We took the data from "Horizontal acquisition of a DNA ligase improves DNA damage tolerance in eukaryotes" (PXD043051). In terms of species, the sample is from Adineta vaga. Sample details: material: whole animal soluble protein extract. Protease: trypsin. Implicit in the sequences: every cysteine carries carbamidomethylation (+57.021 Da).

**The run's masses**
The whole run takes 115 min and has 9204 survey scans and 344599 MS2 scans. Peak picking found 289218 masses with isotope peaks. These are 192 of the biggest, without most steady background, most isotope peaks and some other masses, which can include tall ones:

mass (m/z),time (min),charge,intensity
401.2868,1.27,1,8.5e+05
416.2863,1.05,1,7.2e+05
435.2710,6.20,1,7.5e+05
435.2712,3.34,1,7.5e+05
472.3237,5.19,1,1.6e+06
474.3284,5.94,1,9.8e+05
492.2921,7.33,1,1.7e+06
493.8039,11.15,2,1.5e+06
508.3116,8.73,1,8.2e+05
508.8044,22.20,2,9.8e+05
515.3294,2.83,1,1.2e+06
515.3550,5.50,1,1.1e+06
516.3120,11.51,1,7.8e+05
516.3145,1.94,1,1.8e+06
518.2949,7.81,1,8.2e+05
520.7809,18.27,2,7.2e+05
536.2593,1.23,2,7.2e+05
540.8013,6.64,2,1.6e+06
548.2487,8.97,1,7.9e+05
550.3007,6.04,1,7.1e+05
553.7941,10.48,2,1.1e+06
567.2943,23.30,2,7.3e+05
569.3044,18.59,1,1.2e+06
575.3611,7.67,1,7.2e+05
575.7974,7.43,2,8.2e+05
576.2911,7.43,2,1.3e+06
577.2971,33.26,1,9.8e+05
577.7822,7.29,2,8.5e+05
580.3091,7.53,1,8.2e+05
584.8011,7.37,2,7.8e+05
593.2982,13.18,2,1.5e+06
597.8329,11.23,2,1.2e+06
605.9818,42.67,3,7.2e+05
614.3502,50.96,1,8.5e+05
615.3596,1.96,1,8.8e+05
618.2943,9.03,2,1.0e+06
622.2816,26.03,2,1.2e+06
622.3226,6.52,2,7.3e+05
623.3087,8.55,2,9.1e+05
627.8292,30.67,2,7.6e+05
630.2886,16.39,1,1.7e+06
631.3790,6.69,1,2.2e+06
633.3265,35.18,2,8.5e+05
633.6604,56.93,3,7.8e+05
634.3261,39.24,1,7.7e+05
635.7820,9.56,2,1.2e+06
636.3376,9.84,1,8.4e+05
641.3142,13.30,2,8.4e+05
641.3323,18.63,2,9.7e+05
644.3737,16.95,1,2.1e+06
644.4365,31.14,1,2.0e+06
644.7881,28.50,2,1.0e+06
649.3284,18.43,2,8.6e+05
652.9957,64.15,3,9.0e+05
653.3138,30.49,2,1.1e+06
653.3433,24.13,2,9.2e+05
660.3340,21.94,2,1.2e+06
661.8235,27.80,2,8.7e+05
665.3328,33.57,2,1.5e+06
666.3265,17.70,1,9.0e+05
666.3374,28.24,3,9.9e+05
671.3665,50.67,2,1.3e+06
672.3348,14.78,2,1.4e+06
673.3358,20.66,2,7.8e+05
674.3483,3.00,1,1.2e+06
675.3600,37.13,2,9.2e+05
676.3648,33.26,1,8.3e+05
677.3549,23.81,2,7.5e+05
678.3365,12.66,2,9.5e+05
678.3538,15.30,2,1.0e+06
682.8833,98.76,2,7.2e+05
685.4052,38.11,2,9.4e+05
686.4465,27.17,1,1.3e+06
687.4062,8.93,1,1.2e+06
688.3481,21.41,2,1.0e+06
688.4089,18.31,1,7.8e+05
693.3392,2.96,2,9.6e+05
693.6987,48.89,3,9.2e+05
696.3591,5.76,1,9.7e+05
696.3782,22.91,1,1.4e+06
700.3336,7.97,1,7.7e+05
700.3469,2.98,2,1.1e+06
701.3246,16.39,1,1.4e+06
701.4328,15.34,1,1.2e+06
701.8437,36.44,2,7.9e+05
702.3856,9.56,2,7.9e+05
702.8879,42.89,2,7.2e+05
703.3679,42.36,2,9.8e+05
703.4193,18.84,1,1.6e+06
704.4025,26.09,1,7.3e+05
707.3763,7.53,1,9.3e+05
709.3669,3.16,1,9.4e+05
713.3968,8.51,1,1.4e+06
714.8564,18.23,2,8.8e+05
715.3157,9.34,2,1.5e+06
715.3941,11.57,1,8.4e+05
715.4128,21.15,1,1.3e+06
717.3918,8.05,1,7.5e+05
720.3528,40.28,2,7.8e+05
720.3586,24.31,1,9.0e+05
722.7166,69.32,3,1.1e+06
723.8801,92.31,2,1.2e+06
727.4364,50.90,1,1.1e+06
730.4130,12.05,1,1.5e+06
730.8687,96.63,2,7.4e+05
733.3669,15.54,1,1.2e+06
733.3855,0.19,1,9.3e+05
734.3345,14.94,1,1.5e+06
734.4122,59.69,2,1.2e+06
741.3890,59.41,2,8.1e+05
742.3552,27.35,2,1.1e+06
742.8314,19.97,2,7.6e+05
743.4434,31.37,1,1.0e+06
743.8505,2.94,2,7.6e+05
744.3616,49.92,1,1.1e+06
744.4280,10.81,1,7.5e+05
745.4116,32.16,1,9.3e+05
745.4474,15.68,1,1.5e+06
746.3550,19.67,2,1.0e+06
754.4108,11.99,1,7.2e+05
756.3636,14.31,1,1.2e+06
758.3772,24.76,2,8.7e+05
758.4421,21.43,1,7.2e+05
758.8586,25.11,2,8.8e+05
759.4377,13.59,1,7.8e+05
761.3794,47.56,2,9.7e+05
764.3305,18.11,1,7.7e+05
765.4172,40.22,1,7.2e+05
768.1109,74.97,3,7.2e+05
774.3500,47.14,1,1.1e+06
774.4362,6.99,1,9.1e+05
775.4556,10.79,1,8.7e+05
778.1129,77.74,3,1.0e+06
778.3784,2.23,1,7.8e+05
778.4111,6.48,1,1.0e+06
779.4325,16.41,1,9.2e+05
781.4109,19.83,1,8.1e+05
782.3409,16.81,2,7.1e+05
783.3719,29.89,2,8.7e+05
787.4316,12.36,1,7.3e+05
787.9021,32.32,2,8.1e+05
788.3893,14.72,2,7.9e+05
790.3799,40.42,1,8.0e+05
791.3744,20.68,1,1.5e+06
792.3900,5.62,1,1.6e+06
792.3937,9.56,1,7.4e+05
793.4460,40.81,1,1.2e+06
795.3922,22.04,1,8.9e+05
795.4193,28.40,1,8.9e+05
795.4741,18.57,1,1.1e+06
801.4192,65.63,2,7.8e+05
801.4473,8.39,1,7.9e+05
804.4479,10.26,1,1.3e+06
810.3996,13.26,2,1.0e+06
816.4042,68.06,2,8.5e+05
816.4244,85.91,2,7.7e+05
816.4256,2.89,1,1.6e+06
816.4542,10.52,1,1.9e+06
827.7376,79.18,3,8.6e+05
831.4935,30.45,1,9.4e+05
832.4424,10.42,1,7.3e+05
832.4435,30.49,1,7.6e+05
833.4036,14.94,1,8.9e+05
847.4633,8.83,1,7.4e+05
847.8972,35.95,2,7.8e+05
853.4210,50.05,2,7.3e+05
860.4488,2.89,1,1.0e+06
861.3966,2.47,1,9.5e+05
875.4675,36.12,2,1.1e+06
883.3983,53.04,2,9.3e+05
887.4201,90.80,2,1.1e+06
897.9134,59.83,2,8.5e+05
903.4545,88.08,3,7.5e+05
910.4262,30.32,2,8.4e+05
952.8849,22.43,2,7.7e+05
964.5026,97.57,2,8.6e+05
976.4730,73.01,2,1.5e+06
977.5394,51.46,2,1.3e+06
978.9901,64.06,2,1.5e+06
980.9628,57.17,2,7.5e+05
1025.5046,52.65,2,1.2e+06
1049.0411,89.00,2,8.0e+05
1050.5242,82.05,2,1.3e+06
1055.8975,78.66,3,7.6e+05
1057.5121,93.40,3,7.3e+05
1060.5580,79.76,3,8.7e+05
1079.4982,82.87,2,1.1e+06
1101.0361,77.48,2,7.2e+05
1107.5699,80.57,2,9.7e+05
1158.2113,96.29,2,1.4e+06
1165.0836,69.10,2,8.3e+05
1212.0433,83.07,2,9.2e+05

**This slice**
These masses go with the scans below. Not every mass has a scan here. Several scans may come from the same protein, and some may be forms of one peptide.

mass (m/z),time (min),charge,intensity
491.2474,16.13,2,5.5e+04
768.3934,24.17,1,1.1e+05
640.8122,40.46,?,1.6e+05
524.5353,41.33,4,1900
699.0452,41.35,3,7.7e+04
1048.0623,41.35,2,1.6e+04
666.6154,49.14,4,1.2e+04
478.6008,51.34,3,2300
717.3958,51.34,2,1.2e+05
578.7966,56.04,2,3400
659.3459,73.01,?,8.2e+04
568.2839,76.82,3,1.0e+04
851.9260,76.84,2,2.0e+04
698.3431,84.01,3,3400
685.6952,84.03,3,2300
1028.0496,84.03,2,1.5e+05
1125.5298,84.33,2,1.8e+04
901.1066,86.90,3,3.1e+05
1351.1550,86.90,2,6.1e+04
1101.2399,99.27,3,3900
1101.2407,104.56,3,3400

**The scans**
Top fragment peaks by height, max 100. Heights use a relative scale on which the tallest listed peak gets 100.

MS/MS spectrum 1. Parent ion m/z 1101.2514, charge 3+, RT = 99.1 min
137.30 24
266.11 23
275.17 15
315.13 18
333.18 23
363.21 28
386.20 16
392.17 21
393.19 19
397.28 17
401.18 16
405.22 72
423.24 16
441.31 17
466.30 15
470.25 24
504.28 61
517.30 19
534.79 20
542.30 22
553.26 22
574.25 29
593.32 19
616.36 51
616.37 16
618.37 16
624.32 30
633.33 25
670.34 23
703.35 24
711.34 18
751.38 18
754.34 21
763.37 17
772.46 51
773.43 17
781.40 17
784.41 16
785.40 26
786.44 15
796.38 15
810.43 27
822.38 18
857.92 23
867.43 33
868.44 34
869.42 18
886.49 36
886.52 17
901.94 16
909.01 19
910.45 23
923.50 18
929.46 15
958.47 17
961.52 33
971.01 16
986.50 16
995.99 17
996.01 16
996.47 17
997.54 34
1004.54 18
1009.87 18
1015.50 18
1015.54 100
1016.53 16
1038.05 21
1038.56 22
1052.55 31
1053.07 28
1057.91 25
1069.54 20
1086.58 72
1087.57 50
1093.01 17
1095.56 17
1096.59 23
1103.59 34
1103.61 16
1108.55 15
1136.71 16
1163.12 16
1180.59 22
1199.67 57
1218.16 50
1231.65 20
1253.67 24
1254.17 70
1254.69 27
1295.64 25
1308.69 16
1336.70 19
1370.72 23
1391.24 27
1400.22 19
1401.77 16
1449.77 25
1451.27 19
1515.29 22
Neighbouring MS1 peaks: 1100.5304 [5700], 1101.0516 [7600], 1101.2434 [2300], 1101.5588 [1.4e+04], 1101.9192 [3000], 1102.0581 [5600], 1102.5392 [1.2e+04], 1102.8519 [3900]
Peak identities:
333.18  y3 +GEK
517.30  y5 +LA
616.37  y6 +V
772.46  y8 +GV
886.49  y9 +N
1015.54  y10 +E
1086.58  y11 +A
1199.67  y12 +L
961.52  y20 2+
1218.16  y25 2+
1253.67  y26 2+ +A
405.22  b3 +LYQ
504.28  b4 +V
633.33  b5 +E
796.38  b6 +Y
867.43  b7 +A
1180.59  b10 +LEA
910.45  b17 2+
1449.77  b28 2+
386.20  y4-H2O
997.54  y10-H2O
1069.54  y11-NH3
534.79  y11-H2O 2+
1053.07  y22-NH3 2+
1391.24  y28-NH3 2+
857.92  b16-H2O 2+
901.94  b17-NH3 2+
958.47  b18-NH3 2+
986.50  b19-H2O 2+
1095.56  precursor-NH3 3+
315.13  internal-AEN
397.28  internal-LGIL
868.44  b7 iso1
Call: LYQVEYALEAISHSGASLGILAENGVVLAGEK (confident, 99%)

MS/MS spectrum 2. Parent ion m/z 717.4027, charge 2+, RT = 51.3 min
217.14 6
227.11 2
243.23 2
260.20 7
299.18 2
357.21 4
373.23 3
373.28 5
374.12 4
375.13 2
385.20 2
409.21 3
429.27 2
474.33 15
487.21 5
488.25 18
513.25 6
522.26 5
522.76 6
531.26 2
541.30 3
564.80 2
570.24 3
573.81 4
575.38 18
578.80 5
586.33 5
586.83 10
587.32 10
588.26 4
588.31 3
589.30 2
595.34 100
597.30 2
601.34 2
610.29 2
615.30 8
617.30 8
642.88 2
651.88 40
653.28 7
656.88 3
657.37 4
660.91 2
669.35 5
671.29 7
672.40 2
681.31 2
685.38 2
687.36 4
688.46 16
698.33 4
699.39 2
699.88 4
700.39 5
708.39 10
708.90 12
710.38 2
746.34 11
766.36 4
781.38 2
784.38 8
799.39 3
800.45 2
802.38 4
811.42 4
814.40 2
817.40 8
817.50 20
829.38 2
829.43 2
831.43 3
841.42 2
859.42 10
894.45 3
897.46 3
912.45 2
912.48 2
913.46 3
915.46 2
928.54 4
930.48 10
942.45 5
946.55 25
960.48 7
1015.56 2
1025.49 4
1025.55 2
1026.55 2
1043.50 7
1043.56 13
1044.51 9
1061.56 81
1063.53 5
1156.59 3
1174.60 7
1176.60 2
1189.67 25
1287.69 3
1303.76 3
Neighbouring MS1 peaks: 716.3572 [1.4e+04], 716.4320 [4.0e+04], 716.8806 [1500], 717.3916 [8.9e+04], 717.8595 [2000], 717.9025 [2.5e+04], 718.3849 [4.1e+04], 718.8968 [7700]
Peak identities:
260.20  y2 +IK
373.28  y3 +L
474.33  y4 +T
575.38  y5 +T
688.46  y6 +L
817.50  y7 +E
946.55  y8 +E
1061.56  y9 +D
1189.67  y10 +K
595.34  y10 2+
651.88  y11 2+ +L
373.23  b3 +MLK
488.25  b4 +D
617.30  b5 +E
746.34  b6 +E
859.42  b7 +L
960.48  b8 +T
531.26  b9 2+ +T
1174.60  b10 +L
1287.69  b11 +I
928.54  y8-H2O
1043.56  y9-H2O
586.33  y10-H2O 2+
586.83  y10-NH3 2+
642.88  y11-H2O 2+
841.42  b7-H2O
942.45  b8-H2O
1043.50  b9-H2O
522.26  b9-H2O 2+
1156.59  b10-H2O
578.80  b10-H2O 2+
217.14  a2
589.30  a5
831.43  a7
708.39  precursor-H2O 2+
708.90  precursor-NH3 2+
357.21  internal-LKD
429.27  internal-LTTL
487.21  internal-DEEL
522.76  b9-H2O 2+ iso1
587.32  y10-NH3 2+ iso1
Call: MLKDEELTTLIK (confident, 99%)

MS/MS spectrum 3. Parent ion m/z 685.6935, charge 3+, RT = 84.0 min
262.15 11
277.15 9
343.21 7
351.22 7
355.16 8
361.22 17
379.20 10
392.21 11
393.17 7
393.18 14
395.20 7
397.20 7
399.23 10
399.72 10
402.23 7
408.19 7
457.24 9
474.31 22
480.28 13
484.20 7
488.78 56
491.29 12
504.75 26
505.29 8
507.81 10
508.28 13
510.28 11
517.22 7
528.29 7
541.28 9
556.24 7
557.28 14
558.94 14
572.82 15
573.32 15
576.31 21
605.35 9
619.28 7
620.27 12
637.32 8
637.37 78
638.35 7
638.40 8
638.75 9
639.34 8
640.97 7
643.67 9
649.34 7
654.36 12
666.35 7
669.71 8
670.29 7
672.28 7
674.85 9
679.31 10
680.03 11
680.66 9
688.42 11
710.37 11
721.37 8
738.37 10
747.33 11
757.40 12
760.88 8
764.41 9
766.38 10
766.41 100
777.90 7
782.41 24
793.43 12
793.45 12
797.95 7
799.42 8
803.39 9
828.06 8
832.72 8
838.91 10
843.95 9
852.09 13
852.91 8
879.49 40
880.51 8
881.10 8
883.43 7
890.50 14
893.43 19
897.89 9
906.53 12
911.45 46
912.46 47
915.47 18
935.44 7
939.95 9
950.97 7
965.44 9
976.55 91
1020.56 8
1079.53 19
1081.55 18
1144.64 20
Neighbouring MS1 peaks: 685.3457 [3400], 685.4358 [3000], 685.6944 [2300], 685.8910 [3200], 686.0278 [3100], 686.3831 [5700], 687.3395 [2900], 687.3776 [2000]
Peak identities:
262.15  y2 +SR
361.22  y3 +V
474.31  y4 +I
637.37  y5 +Y
766.41  y6 +E
879.49  y7 +I
976.55  y8 +P
488.78  y8 2+
1144.64  y10 +PA
572.82  y10 2+
277.15  b2 +YL
491.29  b4 +LT
654.36  b5 +Y
782.41  b6 +Q
911.45  b7 +E
1079.53  b9 +PA
343.21  y3-H2O
764.41  b6-H2O
893.43  b7-H2O
680.03  precursor-NH3 3+
508.28  internal-PAPIE
573.32  y10 2+ iso1
912.46  b7 iso1
Call: YLLTYQEPAPIEYIVSR (fairly confident, 90%)

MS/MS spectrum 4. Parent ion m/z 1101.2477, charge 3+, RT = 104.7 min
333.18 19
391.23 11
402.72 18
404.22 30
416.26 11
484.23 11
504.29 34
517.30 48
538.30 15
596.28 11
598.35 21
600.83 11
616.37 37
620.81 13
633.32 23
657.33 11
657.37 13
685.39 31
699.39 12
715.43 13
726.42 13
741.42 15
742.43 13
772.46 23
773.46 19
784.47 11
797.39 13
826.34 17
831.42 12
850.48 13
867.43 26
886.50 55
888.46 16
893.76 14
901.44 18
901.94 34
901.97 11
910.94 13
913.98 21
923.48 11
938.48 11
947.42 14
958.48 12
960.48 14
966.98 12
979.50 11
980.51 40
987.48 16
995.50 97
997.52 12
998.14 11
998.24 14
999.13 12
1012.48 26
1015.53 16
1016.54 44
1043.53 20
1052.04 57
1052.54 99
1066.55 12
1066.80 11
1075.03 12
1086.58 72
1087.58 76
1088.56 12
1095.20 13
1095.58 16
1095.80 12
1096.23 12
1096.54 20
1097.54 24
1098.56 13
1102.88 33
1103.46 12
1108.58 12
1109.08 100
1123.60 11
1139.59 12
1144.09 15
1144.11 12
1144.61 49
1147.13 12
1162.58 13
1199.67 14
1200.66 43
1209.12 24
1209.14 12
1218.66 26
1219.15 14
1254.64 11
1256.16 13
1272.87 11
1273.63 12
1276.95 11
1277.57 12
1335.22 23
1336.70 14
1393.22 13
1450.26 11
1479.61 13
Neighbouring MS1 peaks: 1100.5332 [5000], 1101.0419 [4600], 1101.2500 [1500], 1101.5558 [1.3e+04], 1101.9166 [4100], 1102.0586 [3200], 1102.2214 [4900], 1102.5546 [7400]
The same precursor as scan 1, but 6 min later. Shared peaks include scan 1's y3, y5, y6, y8, y9, y10, y11 and y12.
Peak identities:
333.18  y3 +GEK
404.22  y4 +A
517.30  y5 +L
616.37  y6 +V
715.43  y7 +V
772.46  y8 +G
886.50  y9 +N
1015.53  y10 +E
1086.58  y11 +A
1199.67  y12 +L
685.39  y14 2+ +GI
1335.22  y27 2+
504.29  b4
633.32  b5 +E
867.43  b7 +YA
980.51  b8 +L
831.42  b15 2+
966.98  b18 2+ +ASL
995.50  b19 2+ +G
1052.04  b20 2+ +I
1108.58  b21 2+ +L
1144.09  b22 2+ +A
1393.22  b27 2+
598.35  y6-H2O
997.52  y10-H2O
1209.14  y25-H2O 2+
1162.58  b10-H2O
901.44  b17-H2O 2+
901.94  b17-NH3 2+
958.48  b18-NH3 2+
1043.53  b20-NH3 2+
1095.58  precursor-NH3 3+
1052.54  b20 2+ iso1
1087.58  y11 iso1
Call: LYQVEYALEAISHSGASLGILAENGVVLAGEK (confident, 99%)

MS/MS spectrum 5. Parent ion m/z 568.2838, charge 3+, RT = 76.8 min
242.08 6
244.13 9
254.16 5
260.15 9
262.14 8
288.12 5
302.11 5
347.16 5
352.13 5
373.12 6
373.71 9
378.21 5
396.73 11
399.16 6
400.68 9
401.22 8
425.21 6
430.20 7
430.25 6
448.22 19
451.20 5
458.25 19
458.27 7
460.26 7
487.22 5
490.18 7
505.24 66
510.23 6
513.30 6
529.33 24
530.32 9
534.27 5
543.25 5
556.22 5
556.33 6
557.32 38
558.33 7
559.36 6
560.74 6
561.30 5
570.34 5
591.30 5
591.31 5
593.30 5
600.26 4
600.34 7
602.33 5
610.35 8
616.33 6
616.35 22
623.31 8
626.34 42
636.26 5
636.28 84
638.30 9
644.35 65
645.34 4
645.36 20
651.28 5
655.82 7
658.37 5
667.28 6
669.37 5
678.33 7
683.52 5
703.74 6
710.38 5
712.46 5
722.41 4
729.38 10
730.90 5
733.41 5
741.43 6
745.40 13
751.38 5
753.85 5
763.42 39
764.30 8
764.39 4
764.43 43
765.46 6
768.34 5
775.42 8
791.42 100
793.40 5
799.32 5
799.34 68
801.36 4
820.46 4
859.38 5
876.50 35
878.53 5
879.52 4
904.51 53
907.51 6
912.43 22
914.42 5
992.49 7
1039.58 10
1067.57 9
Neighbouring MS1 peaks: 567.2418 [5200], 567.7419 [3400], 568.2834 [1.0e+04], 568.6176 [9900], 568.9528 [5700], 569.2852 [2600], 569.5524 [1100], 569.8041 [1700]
Peak identities:
262.14  y2 +DK
448.22  y3 +W
505.24  y4 +G
636.28  y5 +M
799.34  y6 +Y
912.43  y7 +L
623.31  y10 2+ +VSF
254.16  b2 +RP
401.22  b3 +F
458.25  b4 +G
557.32  b5 +V
644.35  b6 +S
791.42  b7 +F
904.51  b8 +L
1067.57  b9 +Y
244.13  y2-H2O
430.20  y3-H2O
487.22  y4-H2O
626.34  b6-H2O
591.30  b10-NH3 2+
616.35  a6
763.42  a7
876.50  a8
1039.58  a9
302.11  internal-WD
352.13  internal-YMG
Call: RPFGVSFLYMGWDK (confident, 99%)

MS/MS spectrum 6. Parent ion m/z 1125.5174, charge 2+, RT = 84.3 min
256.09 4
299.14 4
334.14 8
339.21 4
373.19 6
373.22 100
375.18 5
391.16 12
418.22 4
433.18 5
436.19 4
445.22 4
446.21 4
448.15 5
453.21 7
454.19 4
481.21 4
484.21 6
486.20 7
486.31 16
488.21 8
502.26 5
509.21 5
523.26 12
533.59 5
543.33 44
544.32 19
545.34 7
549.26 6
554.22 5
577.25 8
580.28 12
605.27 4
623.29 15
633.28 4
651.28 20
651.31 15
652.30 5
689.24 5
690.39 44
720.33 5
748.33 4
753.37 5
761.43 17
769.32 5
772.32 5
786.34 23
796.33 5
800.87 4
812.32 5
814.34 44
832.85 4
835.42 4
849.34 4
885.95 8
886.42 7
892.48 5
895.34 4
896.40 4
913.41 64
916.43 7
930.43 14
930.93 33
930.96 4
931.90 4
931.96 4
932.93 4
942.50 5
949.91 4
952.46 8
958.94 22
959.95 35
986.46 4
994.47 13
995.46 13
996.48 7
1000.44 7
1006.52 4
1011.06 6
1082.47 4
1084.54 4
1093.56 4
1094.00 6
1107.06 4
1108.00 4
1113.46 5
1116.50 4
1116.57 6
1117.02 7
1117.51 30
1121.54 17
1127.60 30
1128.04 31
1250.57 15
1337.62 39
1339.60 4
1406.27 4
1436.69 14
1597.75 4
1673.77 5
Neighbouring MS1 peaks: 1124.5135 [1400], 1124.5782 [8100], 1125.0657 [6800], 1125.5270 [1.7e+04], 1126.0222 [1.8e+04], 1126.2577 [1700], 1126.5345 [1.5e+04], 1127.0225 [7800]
Peak identities:
373.22  y3 +PTR
486.31  y4 +L
543.33  y5 +G
690.39  y6 +F
761.43  y7 +A
892.48  y8 +M
1006.52  y9 +N
1121.54  y10 +D
1250.57  y11 +E
1337.62  y12 +S
1436.69  y13 +V
930.43  y16 2+ +PYY
958.94  y17 2+ +G
994.47  y18 2+ +A
334.14  b3 +DFA
391.16  b4 +G
488.21  b5 +P
651.28  b6 +Y
814.34  b7 +Y
913.41  b8 +V
1000.44  b9 +S
796.33  b7-H2O
623.29  a6
786.34  a7
1116.50  precursor-H2O 2+
1117.02  precursor-NH3 2+
373.19  internal-FAGP
481.21  internal-GPYY
523.26  internal-PYYV
Call: DFAGPYYVSEDNMAFGLPTR (confident, 99%)

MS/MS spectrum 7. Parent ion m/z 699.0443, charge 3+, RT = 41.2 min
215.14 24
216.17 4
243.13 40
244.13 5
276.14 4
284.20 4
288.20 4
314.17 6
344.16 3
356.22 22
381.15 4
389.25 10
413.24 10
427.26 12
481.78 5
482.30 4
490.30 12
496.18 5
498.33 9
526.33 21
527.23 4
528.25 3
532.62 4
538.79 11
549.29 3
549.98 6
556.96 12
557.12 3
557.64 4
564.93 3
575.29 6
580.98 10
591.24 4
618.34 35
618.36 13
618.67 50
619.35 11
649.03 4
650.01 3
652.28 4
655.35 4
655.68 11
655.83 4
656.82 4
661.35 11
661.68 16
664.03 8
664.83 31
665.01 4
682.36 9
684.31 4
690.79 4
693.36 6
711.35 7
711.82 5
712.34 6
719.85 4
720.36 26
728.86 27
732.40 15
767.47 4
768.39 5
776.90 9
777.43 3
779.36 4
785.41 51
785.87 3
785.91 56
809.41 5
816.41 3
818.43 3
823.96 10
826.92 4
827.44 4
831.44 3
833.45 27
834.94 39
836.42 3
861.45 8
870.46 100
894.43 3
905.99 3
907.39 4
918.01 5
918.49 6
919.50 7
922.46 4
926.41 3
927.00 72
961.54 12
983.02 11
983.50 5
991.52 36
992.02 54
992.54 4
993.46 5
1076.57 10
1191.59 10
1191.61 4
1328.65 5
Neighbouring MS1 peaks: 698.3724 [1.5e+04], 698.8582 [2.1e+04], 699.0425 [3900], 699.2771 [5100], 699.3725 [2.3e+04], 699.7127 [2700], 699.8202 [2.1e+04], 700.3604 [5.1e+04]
Peak identities:
288.20  y2 +IR
389.25  y3 +T
490.30  y4 +T
618.36  y5 +Q
732.40  y6 +N
833.45  y7 +T
961.54  y8 +K
1076.57  y9 +D
538.79  y9 2+
1191.59  y10 +D
1328.65  y11 +H
664.83  y11 2+
728.86  y12 2+ +Q
785.41  y13 2+ +L
834.94  y14 2+ +V
870.46  y15 2+ +A
927.00  y16 2+ +I
618.34  y16 3+
991.52  y17 2+ +E
661.35  y17 3+
243.13  b2 +IE
356.22  b3 +I
427.26  b4 +A
526.33  b5 +V
767.47  b7 +LQ
682.36  b12 2+
655.83  y11-H2O 2+
719.85  y12-H2O 2+
720.36  y12-NH3 2+
776.90  y13-NH3 2+
861.45  y15-H2O 2+
918.49  y16-NH3 2+
983.02  y17-NH3 2+
215.14  a2
498.33  a5
693.36  precursor-NH3 3+
314.17  internal-EIA
381.15  internal-QHD
413.24  internal-EIAV
496.18  internal-QHDD
618.67  y16 3+ iso1
661.68  y17 3+ iso1
785.91  y13 2+ iso1
992.02  y17 2+ iso1
Call: IEIAVLQHDDKTNQTTIR (confident, 99%)

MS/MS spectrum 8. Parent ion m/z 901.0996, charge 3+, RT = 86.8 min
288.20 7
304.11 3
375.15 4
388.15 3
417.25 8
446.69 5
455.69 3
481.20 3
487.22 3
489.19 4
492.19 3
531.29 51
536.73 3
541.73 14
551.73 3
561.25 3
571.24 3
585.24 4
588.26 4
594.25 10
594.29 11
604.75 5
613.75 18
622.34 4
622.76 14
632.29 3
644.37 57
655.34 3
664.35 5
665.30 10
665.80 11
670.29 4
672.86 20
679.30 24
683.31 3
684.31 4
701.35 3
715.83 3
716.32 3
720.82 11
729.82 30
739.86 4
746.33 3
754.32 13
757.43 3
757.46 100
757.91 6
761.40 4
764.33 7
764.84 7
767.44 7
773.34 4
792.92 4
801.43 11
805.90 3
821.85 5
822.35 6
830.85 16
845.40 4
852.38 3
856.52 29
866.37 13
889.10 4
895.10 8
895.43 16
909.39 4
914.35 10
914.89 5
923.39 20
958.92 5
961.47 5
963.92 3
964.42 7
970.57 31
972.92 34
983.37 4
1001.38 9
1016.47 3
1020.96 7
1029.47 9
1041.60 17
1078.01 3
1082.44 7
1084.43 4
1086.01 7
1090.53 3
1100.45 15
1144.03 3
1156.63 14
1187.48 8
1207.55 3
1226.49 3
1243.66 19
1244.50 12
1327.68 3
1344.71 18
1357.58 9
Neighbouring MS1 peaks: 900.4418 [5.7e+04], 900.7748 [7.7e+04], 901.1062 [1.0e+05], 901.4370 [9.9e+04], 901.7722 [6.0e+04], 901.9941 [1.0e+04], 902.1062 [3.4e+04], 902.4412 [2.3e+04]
Peak identities:
288.20  y2 +LR
417.25  y3 +E
531.29  y4 +N
644.37  y5 +I
757.46  y6 +L
856.52  y7 +V
970.57  y8 +N
1041.60  y9 +A
1156.63  y10 +D
1243.66  y11 +S
622.34  y11 2+
1344.71  y12 +T
672.86  y12 2+
757.91  y14 2+ +GI
801.43  y15 2+ +S
481.20  b4
594.29  b5 +L
754.32  b6 +C
914.35  b7 +C
1001.38  b8 +S
1100.45  b9 +V
1187.48  b10 +S
594.25  b10 2+
1244.50  b11 +G
622.76  b11 2+
1357.58  b12 +I
679.30  b12 2+
729.82  b13 2+ +T
773.34  b14 2+ +S
830.85  b15 2+ +D
866.37  b16 2+ +A
923.39  b17 2+ +N
972.92  b18 2+ +V
1029.47  b19 2+ +L
1086.01  b20 2+ +I
1207.55  b22 2+ +NE
1327.68  y12-NH3
664.35  y12-NH3 2+
792.92  y15-NH3 2+
983.37  b8-H2O
492.19  b8-H2O 2+
1082.44  b9-H2O
541.73  b9-H2O 2+
585.24  b10-H2O 2+
1226.49  b11-H2O
613.75  b11-H2O 2+
670.29  b12-H2O 2+
720.82  b13-H2O 2+
764.33  b14-H2O 2+
821.85  b15-H2O 2+
914.89  b17-NH3 2+
963.92  b18-H2O 2+
964.42  b18-NH3 2+
1020.96  b19-NH3 2+
895.10  precursor-H2O 3+
895.43  precursor-NH3 3+
304.11  internal-TSD
375.15  internal-TSDA
388.15  internal-SDAN
764.84  b14-H2O 2+ iso1
822.35  b15-H2O 2+ iso1
Call: IHDDLCCSVSGITSDANVLINELR (confident, 99%)

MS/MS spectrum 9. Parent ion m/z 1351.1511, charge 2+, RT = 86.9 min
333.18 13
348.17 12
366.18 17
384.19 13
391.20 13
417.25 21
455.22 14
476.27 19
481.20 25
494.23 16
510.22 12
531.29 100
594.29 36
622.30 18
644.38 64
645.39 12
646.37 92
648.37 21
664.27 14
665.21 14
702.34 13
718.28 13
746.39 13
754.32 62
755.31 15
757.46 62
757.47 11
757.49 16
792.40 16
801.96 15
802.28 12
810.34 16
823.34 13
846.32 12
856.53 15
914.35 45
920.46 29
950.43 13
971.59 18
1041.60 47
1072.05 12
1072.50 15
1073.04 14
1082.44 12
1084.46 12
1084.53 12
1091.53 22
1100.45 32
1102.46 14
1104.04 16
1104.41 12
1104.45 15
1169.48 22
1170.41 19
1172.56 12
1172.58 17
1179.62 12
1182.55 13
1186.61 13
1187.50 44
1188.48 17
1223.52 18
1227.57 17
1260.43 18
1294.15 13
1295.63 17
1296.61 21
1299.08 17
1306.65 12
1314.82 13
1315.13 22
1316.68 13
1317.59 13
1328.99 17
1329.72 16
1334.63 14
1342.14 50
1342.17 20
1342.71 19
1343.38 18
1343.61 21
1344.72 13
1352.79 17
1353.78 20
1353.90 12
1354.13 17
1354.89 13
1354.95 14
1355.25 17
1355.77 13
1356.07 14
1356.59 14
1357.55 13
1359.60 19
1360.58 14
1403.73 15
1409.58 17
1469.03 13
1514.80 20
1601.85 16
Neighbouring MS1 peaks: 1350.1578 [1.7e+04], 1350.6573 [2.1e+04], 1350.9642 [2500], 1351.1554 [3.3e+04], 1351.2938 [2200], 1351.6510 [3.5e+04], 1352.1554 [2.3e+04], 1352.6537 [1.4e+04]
The same neutral mass as scan 8, in a different charge state and at about the same time. The peaks in common include scan 8's b10, y3, y4, y5, y6, y7, y9 and y12.
Peak identities:
417.25  y3 +ELR
531.29  y4 +N
644.38  y5 +I
757.46  y6 +L
856.53  y7 +V
1041.60  y9 +AN
1344.72  y12 +TSD
1514.80  y14 +GI
1601.85  y15 +S
366.18  b3 +IHD
481.20  b4 +D
594.29  b5 +L
754.32  b6 +C
914.35  b7 +C
1100.45  b9 +SV
1187.50  b10 +S
348.17  b3-H2O
1082.44  b9-H2O
1169.48  b10-H2O
1342.14  precursor-H2O 2+
Call: IHDDLCCSVSGITSDANVLINELR (confident, 98%)

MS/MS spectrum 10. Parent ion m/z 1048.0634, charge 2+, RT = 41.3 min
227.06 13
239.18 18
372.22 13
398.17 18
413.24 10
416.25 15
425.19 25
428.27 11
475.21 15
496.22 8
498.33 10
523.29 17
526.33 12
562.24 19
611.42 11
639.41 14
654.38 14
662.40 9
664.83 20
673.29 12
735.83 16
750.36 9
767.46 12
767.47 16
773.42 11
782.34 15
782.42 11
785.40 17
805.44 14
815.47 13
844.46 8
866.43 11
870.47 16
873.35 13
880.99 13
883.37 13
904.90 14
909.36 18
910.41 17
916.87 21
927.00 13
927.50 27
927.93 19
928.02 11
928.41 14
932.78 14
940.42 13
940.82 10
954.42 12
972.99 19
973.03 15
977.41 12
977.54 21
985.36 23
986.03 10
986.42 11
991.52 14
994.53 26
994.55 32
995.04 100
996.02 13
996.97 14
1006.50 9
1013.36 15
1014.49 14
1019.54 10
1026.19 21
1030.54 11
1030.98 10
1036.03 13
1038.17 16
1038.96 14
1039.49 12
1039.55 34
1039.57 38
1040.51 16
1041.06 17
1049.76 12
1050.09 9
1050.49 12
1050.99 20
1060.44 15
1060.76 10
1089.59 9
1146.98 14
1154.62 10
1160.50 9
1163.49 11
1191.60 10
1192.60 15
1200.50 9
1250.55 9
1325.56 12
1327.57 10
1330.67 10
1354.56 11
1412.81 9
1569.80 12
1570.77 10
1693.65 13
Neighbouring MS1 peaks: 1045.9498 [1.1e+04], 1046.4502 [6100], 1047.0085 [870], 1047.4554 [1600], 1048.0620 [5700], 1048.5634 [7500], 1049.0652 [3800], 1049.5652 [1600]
The same neutral mass as scan 7, in a different charge state and at about the same time. The peaks in common include scan 7's b5, b7, y10, y11 2+, y13 2+, y15 2+, y16 2+ and y17 2+.
Peak identities:
1191.60  y10
664.83  y11 2+ +H
1569.80  y13 +LQ
785.40  y13 2+
870.47  y15 2+ +AV
927.00  y16 2+ +I
991.52  y17 2+ +E
526.33  b5
639.41  b6 +L
767.47  b7 +Q
1019.54  b9 +HD
372.22  y3-NH3
498.33  a5
1039.55  precursor-NH3 2+
927.50  y16 2+ iso1
1192.60  y10 iso1
Call: IEIAVLQHDDKTNQTTIR (fairly confident, 90%)

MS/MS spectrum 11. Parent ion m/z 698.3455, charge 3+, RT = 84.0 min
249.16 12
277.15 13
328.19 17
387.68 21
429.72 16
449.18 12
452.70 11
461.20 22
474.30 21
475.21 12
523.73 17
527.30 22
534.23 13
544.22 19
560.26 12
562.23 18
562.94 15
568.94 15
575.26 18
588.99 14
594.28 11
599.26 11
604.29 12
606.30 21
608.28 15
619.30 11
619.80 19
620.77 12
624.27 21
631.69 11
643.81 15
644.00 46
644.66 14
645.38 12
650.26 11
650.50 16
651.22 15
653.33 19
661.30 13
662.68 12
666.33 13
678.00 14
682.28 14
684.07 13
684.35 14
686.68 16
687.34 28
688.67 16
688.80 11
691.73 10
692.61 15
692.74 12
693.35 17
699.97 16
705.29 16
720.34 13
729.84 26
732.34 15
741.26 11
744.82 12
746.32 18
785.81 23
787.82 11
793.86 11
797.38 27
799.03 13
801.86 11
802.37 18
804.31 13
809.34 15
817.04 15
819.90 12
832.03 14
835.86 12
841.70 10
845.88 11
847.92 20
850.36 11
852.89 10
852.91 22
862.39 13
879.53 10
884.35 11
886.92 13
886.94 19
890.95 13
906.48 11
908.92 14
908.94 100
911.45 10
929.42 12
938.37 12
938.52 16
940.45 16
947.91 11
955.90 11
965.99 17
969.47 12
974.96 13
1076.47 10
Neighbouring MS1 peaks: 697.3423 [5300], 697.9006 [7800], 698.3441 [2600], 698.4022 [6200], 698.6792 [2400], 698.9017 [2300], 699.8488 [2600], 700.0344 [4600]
Peak identities: none made
Call: none found

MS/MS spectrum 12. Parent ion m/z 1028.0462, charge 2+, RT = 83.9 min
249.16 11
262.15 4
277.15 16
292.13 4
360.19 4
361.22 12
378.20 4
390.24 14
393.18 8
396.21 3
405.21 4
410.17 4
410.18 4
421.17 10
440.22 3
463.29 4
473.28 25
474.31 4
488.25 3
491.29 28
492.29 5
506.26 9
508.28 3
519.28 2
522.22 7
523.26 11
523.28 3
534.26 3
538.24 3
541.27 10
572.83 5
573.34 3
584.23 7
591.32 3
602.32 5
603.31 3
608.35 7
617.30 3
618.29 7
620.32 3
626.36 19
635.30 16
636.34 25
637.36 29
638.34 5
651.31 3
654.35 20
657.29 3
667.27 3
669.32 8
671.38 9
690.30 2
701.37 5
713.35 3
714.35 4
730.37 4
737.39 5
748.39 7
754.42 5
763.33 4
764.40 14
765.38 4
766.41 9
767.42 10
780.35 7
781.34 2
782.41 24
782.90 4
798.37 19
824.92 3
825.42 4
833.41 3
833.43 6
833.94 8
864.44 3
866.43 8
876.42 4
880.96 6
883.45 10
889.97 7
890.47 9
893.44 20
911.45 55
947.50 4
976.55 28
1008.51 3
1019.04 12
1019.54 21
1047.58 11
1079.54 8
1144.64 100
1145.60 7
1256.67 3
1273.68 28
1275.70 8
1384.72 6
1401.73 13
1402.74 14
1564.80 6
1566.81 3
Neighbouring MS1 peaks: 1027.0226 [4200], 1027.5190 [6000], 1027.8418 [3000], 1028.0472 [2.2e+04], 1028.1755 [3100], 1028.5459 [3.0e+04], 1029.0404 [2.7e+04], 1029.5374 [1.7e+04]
Same neutral mass as scan 3, at another charge and at about the same time. Recurring here: that scan's y2, y3, y4, y5, y6, y8, y10 and y10 2+.
Peak identities:
262.15  y2 +SR
361.22  y3 +V
474.31  y4 +I
637.36  y5 +Y
766.41  y6 +E
976.55  y8 +PI
1047.58  y9 +A
1144.64  y10 +P
572.83  y10 2+
1273.68  y11 +E
1401.73  y12 +Q
701.37  y12 2+
1564.80  y13 +Y
782.90  y13 2+
833.43  y14 2+ +T
889.97  y15 2+ +L
277.15  b2 +YL
390.24  b3 +L
491.29  b4 +T
654.35  b5 +Y
782.41  b6 +Q
911.45  b7 +E
1008.51  b8 +P
1079.54  b9 +A
1256.67  y11-NH3
1384.72  y12-NH3
824.92  y14-NH3 2+
880.96  y15-H2O 2+
473.28  b4-H2O
636.34  b5-H2O
764.40  b6-H2O
765.38  b6-NH3
893.44  b7-H2O
249.16  a2
463.29  a4
626.36  a5
754.42  a6
883.45  a7
1019.04  precursor-H2O 2+
1019.54  precursor-NH3 2+
292.13  internal-YQ
360.19  internal-LTY-H2O
378.20  internal-LTY
393.18  internal-TYQ
421.17  internal-YQE
506.26  internal-LTYQ
519.28  internal-IEYI
522.22  internal-TYQE
825.42  y14-NH3 2+ iso1
833.94  y14 2+ iso1
890.47  y15 2+ iso1
1402.74  y12 iso1
Call: YLLTYQEPAPIEYIVSR (confident, 99%)

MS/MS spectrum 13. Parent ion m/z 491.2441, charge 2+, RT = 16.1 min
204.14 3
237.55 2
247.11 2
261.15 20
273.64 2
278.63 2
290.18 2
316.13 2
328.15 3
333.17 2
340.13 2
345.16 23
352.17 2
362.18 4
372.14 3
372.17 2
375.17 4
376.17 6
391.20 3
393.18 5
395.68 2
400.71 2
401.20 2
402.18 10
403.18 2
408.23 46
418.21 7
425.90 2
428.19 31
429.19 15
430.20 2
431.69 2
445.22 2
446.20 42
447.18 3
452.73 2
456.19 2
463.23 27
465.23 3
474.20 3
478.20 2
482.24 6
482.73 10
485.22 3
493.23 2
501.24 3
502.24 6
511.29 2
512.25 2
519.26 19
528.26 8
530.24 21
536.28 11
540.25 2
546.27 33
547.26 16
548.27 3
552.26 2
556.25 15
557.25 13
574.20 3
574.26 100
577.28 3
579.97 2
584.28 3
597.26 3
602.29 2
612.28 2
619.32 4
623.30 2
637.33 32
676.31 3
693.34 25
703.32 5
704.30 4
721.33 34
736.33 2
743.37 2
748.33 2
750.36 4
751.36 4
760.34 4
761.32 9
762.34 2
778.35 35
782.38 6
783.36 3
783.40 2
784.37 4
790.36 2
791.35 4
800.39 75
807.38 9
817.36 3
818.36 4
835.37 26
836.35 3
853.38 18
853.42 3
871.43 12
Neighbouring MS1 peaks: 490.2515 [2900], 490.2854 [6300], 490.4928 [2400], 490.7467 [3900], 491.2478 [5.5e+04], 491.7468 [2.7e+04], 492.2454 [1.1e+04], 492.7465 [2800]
Peak identities: none made
Call: not identified

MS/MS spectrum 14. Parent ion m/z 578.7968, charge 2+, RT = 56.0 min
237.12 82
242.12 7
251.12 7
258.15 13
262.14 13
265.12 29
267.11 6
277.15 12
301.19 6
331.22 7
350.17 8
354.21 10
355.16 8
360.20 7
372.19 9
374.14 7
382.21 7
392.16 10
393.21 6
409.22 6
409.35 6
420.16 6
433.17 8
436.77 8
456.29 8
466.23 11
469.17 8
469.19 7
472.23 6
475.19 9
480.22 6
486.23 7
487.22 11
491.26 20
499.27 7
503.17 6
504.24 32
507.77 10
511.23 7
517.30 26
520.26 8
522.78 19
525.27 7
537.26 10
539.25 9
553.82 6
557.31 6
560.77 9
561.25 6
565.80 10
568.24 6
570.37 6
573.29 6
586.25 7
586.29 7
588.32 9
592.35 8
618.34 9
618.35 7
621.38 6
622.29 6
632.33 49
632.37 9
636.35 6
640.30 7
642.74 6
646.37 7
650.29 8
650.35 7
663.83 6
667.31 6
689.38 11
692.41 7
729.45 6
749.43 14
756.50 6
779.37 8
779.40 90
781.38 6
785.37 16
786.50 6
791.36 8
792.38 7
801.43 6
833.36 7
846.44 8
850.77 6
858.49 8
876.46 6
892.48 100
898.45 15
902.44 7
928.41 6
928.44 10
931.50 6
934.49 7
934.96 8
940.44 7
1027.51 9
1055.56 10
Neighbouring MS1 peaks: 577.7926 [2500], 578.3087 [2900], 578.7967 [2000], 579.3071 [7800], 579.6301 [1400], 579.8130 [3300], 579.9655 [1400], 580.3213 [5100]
Peak identities:
517.30  y4
632.33  y5 +D
779.40  y6 +F
892.48  y7 +L
1055.56  y8 +Y
265.12  b2 +TY
525.27  b4 +LF
640.30  b5 +D
258.15  y2-H2O
360.20  b3-H2O
622.29  b5-H2O
237.12  a2
504.24  internal-LFDQ
539.25  internal-YLFD
Call: TYLFDQLEK (confident, 99%)

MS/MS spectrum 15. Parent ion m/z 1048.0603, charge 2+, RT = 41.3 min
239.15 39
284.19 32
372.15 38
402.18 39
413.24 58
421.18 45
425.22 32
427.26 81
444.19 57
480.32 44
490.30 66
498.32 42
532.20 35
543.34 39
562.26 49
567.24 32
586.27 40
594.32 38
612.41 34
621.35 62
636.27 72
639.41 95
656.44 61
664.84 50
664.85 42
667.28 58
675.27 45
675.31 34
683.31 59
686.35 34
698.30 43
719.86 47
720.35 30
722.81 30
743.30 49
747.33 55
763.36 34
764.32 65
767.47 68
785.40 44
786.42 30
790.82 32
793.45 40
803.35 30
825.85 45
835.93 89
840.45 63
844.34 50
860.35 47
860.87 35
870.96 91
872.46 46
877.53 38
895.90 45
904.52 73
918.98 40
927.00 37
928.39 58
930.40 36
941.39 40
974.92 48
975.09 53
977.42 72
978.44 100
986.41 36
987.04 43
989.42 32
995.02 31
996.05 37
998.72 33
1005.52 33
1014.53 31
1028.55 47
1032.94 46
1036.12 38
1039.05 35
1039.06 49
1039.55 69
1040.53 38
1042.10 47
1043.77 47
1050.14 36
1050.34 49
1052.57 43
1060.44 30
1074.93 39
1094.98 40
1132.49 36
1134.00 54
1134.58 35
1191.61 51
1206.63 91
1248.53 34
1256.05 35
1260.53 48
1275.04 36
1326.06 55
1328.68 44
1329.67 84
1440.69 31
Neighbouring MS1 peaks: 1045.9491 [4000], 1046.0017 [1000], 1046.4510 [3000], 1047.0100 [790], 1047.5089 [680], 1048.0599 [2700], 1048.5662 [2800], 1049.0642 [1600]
Same neutral mass as scan 7, in a different charge state and at about the same time. Recurring here: that scan's b4, b7, y4, y10, y11, y11 2+, y13 2+ and y16 2+.
Peak identities:
490.30  y4
1191.61  y10
1328.68  y11 +H
664.84  y11 2+
785.40  y13 2+ +LQ
927.00  y16 2+ +IAV
427.26  b4
639.41  b6 +VL
767.47  b7 +Q
904.52  b8 +H
1134.58  b10 +DD
719.86  y12-H2O 2+
720.35  y12-NH3 2+
1039.05  precursor-H2O 2+
1039.55  precursor-NH3 2+
Call: IEIAVLQHDDKTNQTTIR (fairly confident, 90%)

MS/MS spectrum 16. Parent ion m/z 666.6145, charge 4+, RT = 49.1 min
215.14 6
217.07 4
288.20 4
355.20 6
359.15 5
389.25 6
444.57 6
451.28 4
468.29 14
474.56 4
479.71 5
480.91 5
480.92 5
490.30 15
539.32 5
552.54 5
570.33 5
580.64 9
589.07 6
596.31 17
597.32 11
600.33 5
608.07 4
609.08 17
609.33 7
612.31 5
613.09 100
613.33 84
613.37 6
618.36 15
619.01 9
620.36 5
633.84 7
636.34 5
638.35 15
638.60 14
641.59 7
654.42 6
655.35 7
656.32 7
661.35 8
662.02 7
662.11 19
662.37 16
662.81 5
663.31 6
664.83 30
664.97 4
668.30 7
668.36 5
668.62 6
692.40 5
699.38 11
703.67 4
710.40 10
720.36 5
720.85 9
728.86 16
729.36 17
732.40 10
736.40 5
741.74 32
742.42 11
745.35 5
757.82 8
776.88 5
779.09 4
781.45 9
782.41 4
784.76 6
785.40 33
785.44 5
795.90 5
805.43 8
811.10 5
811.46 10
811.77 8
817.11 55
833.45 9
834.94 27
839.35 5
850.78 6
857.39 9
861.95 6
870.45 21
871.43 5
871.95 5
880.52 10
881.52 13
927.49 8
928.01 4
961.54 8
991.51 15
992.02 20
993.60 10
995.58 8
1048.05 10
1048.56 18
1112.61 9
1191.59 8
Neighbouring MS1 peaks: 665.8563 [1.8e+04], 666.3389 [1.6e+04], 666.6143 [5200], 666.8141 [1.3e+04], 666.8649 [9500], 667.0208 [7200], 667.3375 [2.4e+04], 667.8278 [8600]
Relative to scan 10, this peptide measures about 568.32 Da heavier. The peaks in common include that scan's y10, y11 2+, y13 2+, y15 2+ and y17 2+.
Peak identities:
288.20  y2 +IR
389.25  y3 +T
490.30  y4 +T
618.36  y5 +Q
732.40  y6 +N
833.45  y7 +T
961.54  y8 +K
1191.59  y10 +DD
596.31  y10 2+
664.83  y11 2+ +H
728.86  y12 2+ +Q
785.40  y13 2+ +L
834.94  y14 2+ +V
870.45  y15 2+ +A
580.64  y15 3+
991.51  y17 2+ +EI
661.35  y17 3+
1048.05  y18 2+ +I
741.74  y19 3+ +K
784.76  y20 3+ +E
817.11  y21 3+ +P
613.09  y21 4+
850.78  y22 3+ +T
638.35  y22 4+
215.14  b2 +LT
811.46  b7
995.58  b9 +IA
656.32  y11-NH3 2+
720.36  y12-NH3 2+
776.88  y13-NH3 2+
861.95  y15-NH3 2+
785.44  b14-H2O 2+
662.11  precursor-H2O 4+
662.37  precursor-NH3 4+
355.20  internal-PEK
468.29  internal-PEKI
613.33  y21 4+ iso1
638.60  y22 4+ iso1
729.36  y12 2+ iso1
992.02  y17 2+ iso1
1048.56  y18 2+ iso1
Call: LTPEKIEIAVLQHDDKTNQTTIR (confident, 99%)

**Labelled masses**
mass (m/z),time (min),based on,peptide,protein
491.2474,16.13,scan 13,unlabelled,-
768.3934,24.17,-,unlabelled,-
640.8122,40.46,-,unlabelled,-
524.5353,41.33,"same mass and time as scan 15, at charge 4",IEIAVLQHDDKTNQTTIR,a variant or close relative of Proteasome subunit alpha type-4 (A0A814ACN1)
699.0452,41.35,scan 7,IEIAVLQHDDKTNQTTIR,a variant or close relative of Proteasome subunit alpha type-4 (A0A814ACN1)
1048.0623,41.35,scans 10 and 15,IEIAVLQHDDKTNQTTIR,a variant or close relative of Proteasome subunit alpha type-4 (A0A814ACN1)
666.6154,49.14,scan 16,LTPEKIEIAVLQHDDKTNQTTIR,a variant or close relative of Proteasome subunit alpha type-4 (A0A814ACN1)
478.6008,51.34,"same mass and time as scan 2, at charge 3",MLKDEELTTLIK,a variant or close relative of Proteasome subunit alpha type-4 (A0A814ACN1)
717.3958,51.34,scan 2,MLKDEELTTLIK,a variant or close relative of Proteasome subunit alpha type-4 (A0A814ACN1)
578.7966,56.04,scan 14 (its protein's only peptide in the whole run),TYLFDQLEK,Aminoglycoside phosphotransferase domain-containing protein (A0A816DTL2) (rests on one peptide)
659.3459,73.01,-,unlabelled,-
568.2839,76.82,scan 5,RPFGVSFLYMGWDK,Proteasome subunit alpha type-4 (A0A814ACN1)
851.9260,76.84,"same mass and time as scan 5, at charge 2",RPFGVSFLYMGWDK,Proteasome subunit alpha type-4 (A0A814ACN1)
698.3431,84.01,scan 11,unlabelled,-
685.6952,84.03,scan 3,YLLTYQEPAPIEYIVSR,Proteasome subunit alpha type-4 (A0A814ACN1)
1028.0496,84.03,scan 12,YLLTYQEPAPIEYIVSR,Proteasome subunit alpha type-4 (A0A814ACN1)
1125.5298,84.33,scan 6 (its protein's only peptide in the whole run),DFAGPYYVSEDNMAFGLPTR,Transmembrane protein 222 (A0A813UQQ8) (rests on one peptide)
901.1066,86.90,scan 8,IHDDLCCSVSGITSDANVLINELR,Proteasome subunit alpha type-4 (A0A814ACN1)
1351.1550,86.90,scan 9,IHDDLCCSVSGITSDANVLINELR,Proteasome subunit alpha type-4 (A0A814ACN1)
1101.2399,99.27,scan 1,LYQVEYALEAISHSGASLGILAENGVVLAGEK,a variant or close relative of Proteasome subunit alpha type-4 (A0A814ACN1)
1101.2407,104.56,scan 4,LYQVEYALEAISHSGASLGILAENGVVLAGEK,a variant or close relative of Proteasome subunit alpha type-4 (A0A814ACN1)

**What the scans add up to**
- Scans 1, 2, 3, 4, 5, 7, 8, 9, 10, 12, 15 and 16: 7 peptides of Proteasome subunit alpha type-4 (XAT740_LOCUS8613, A0A814ACN1, Adineta ricciae) or of its close relatives.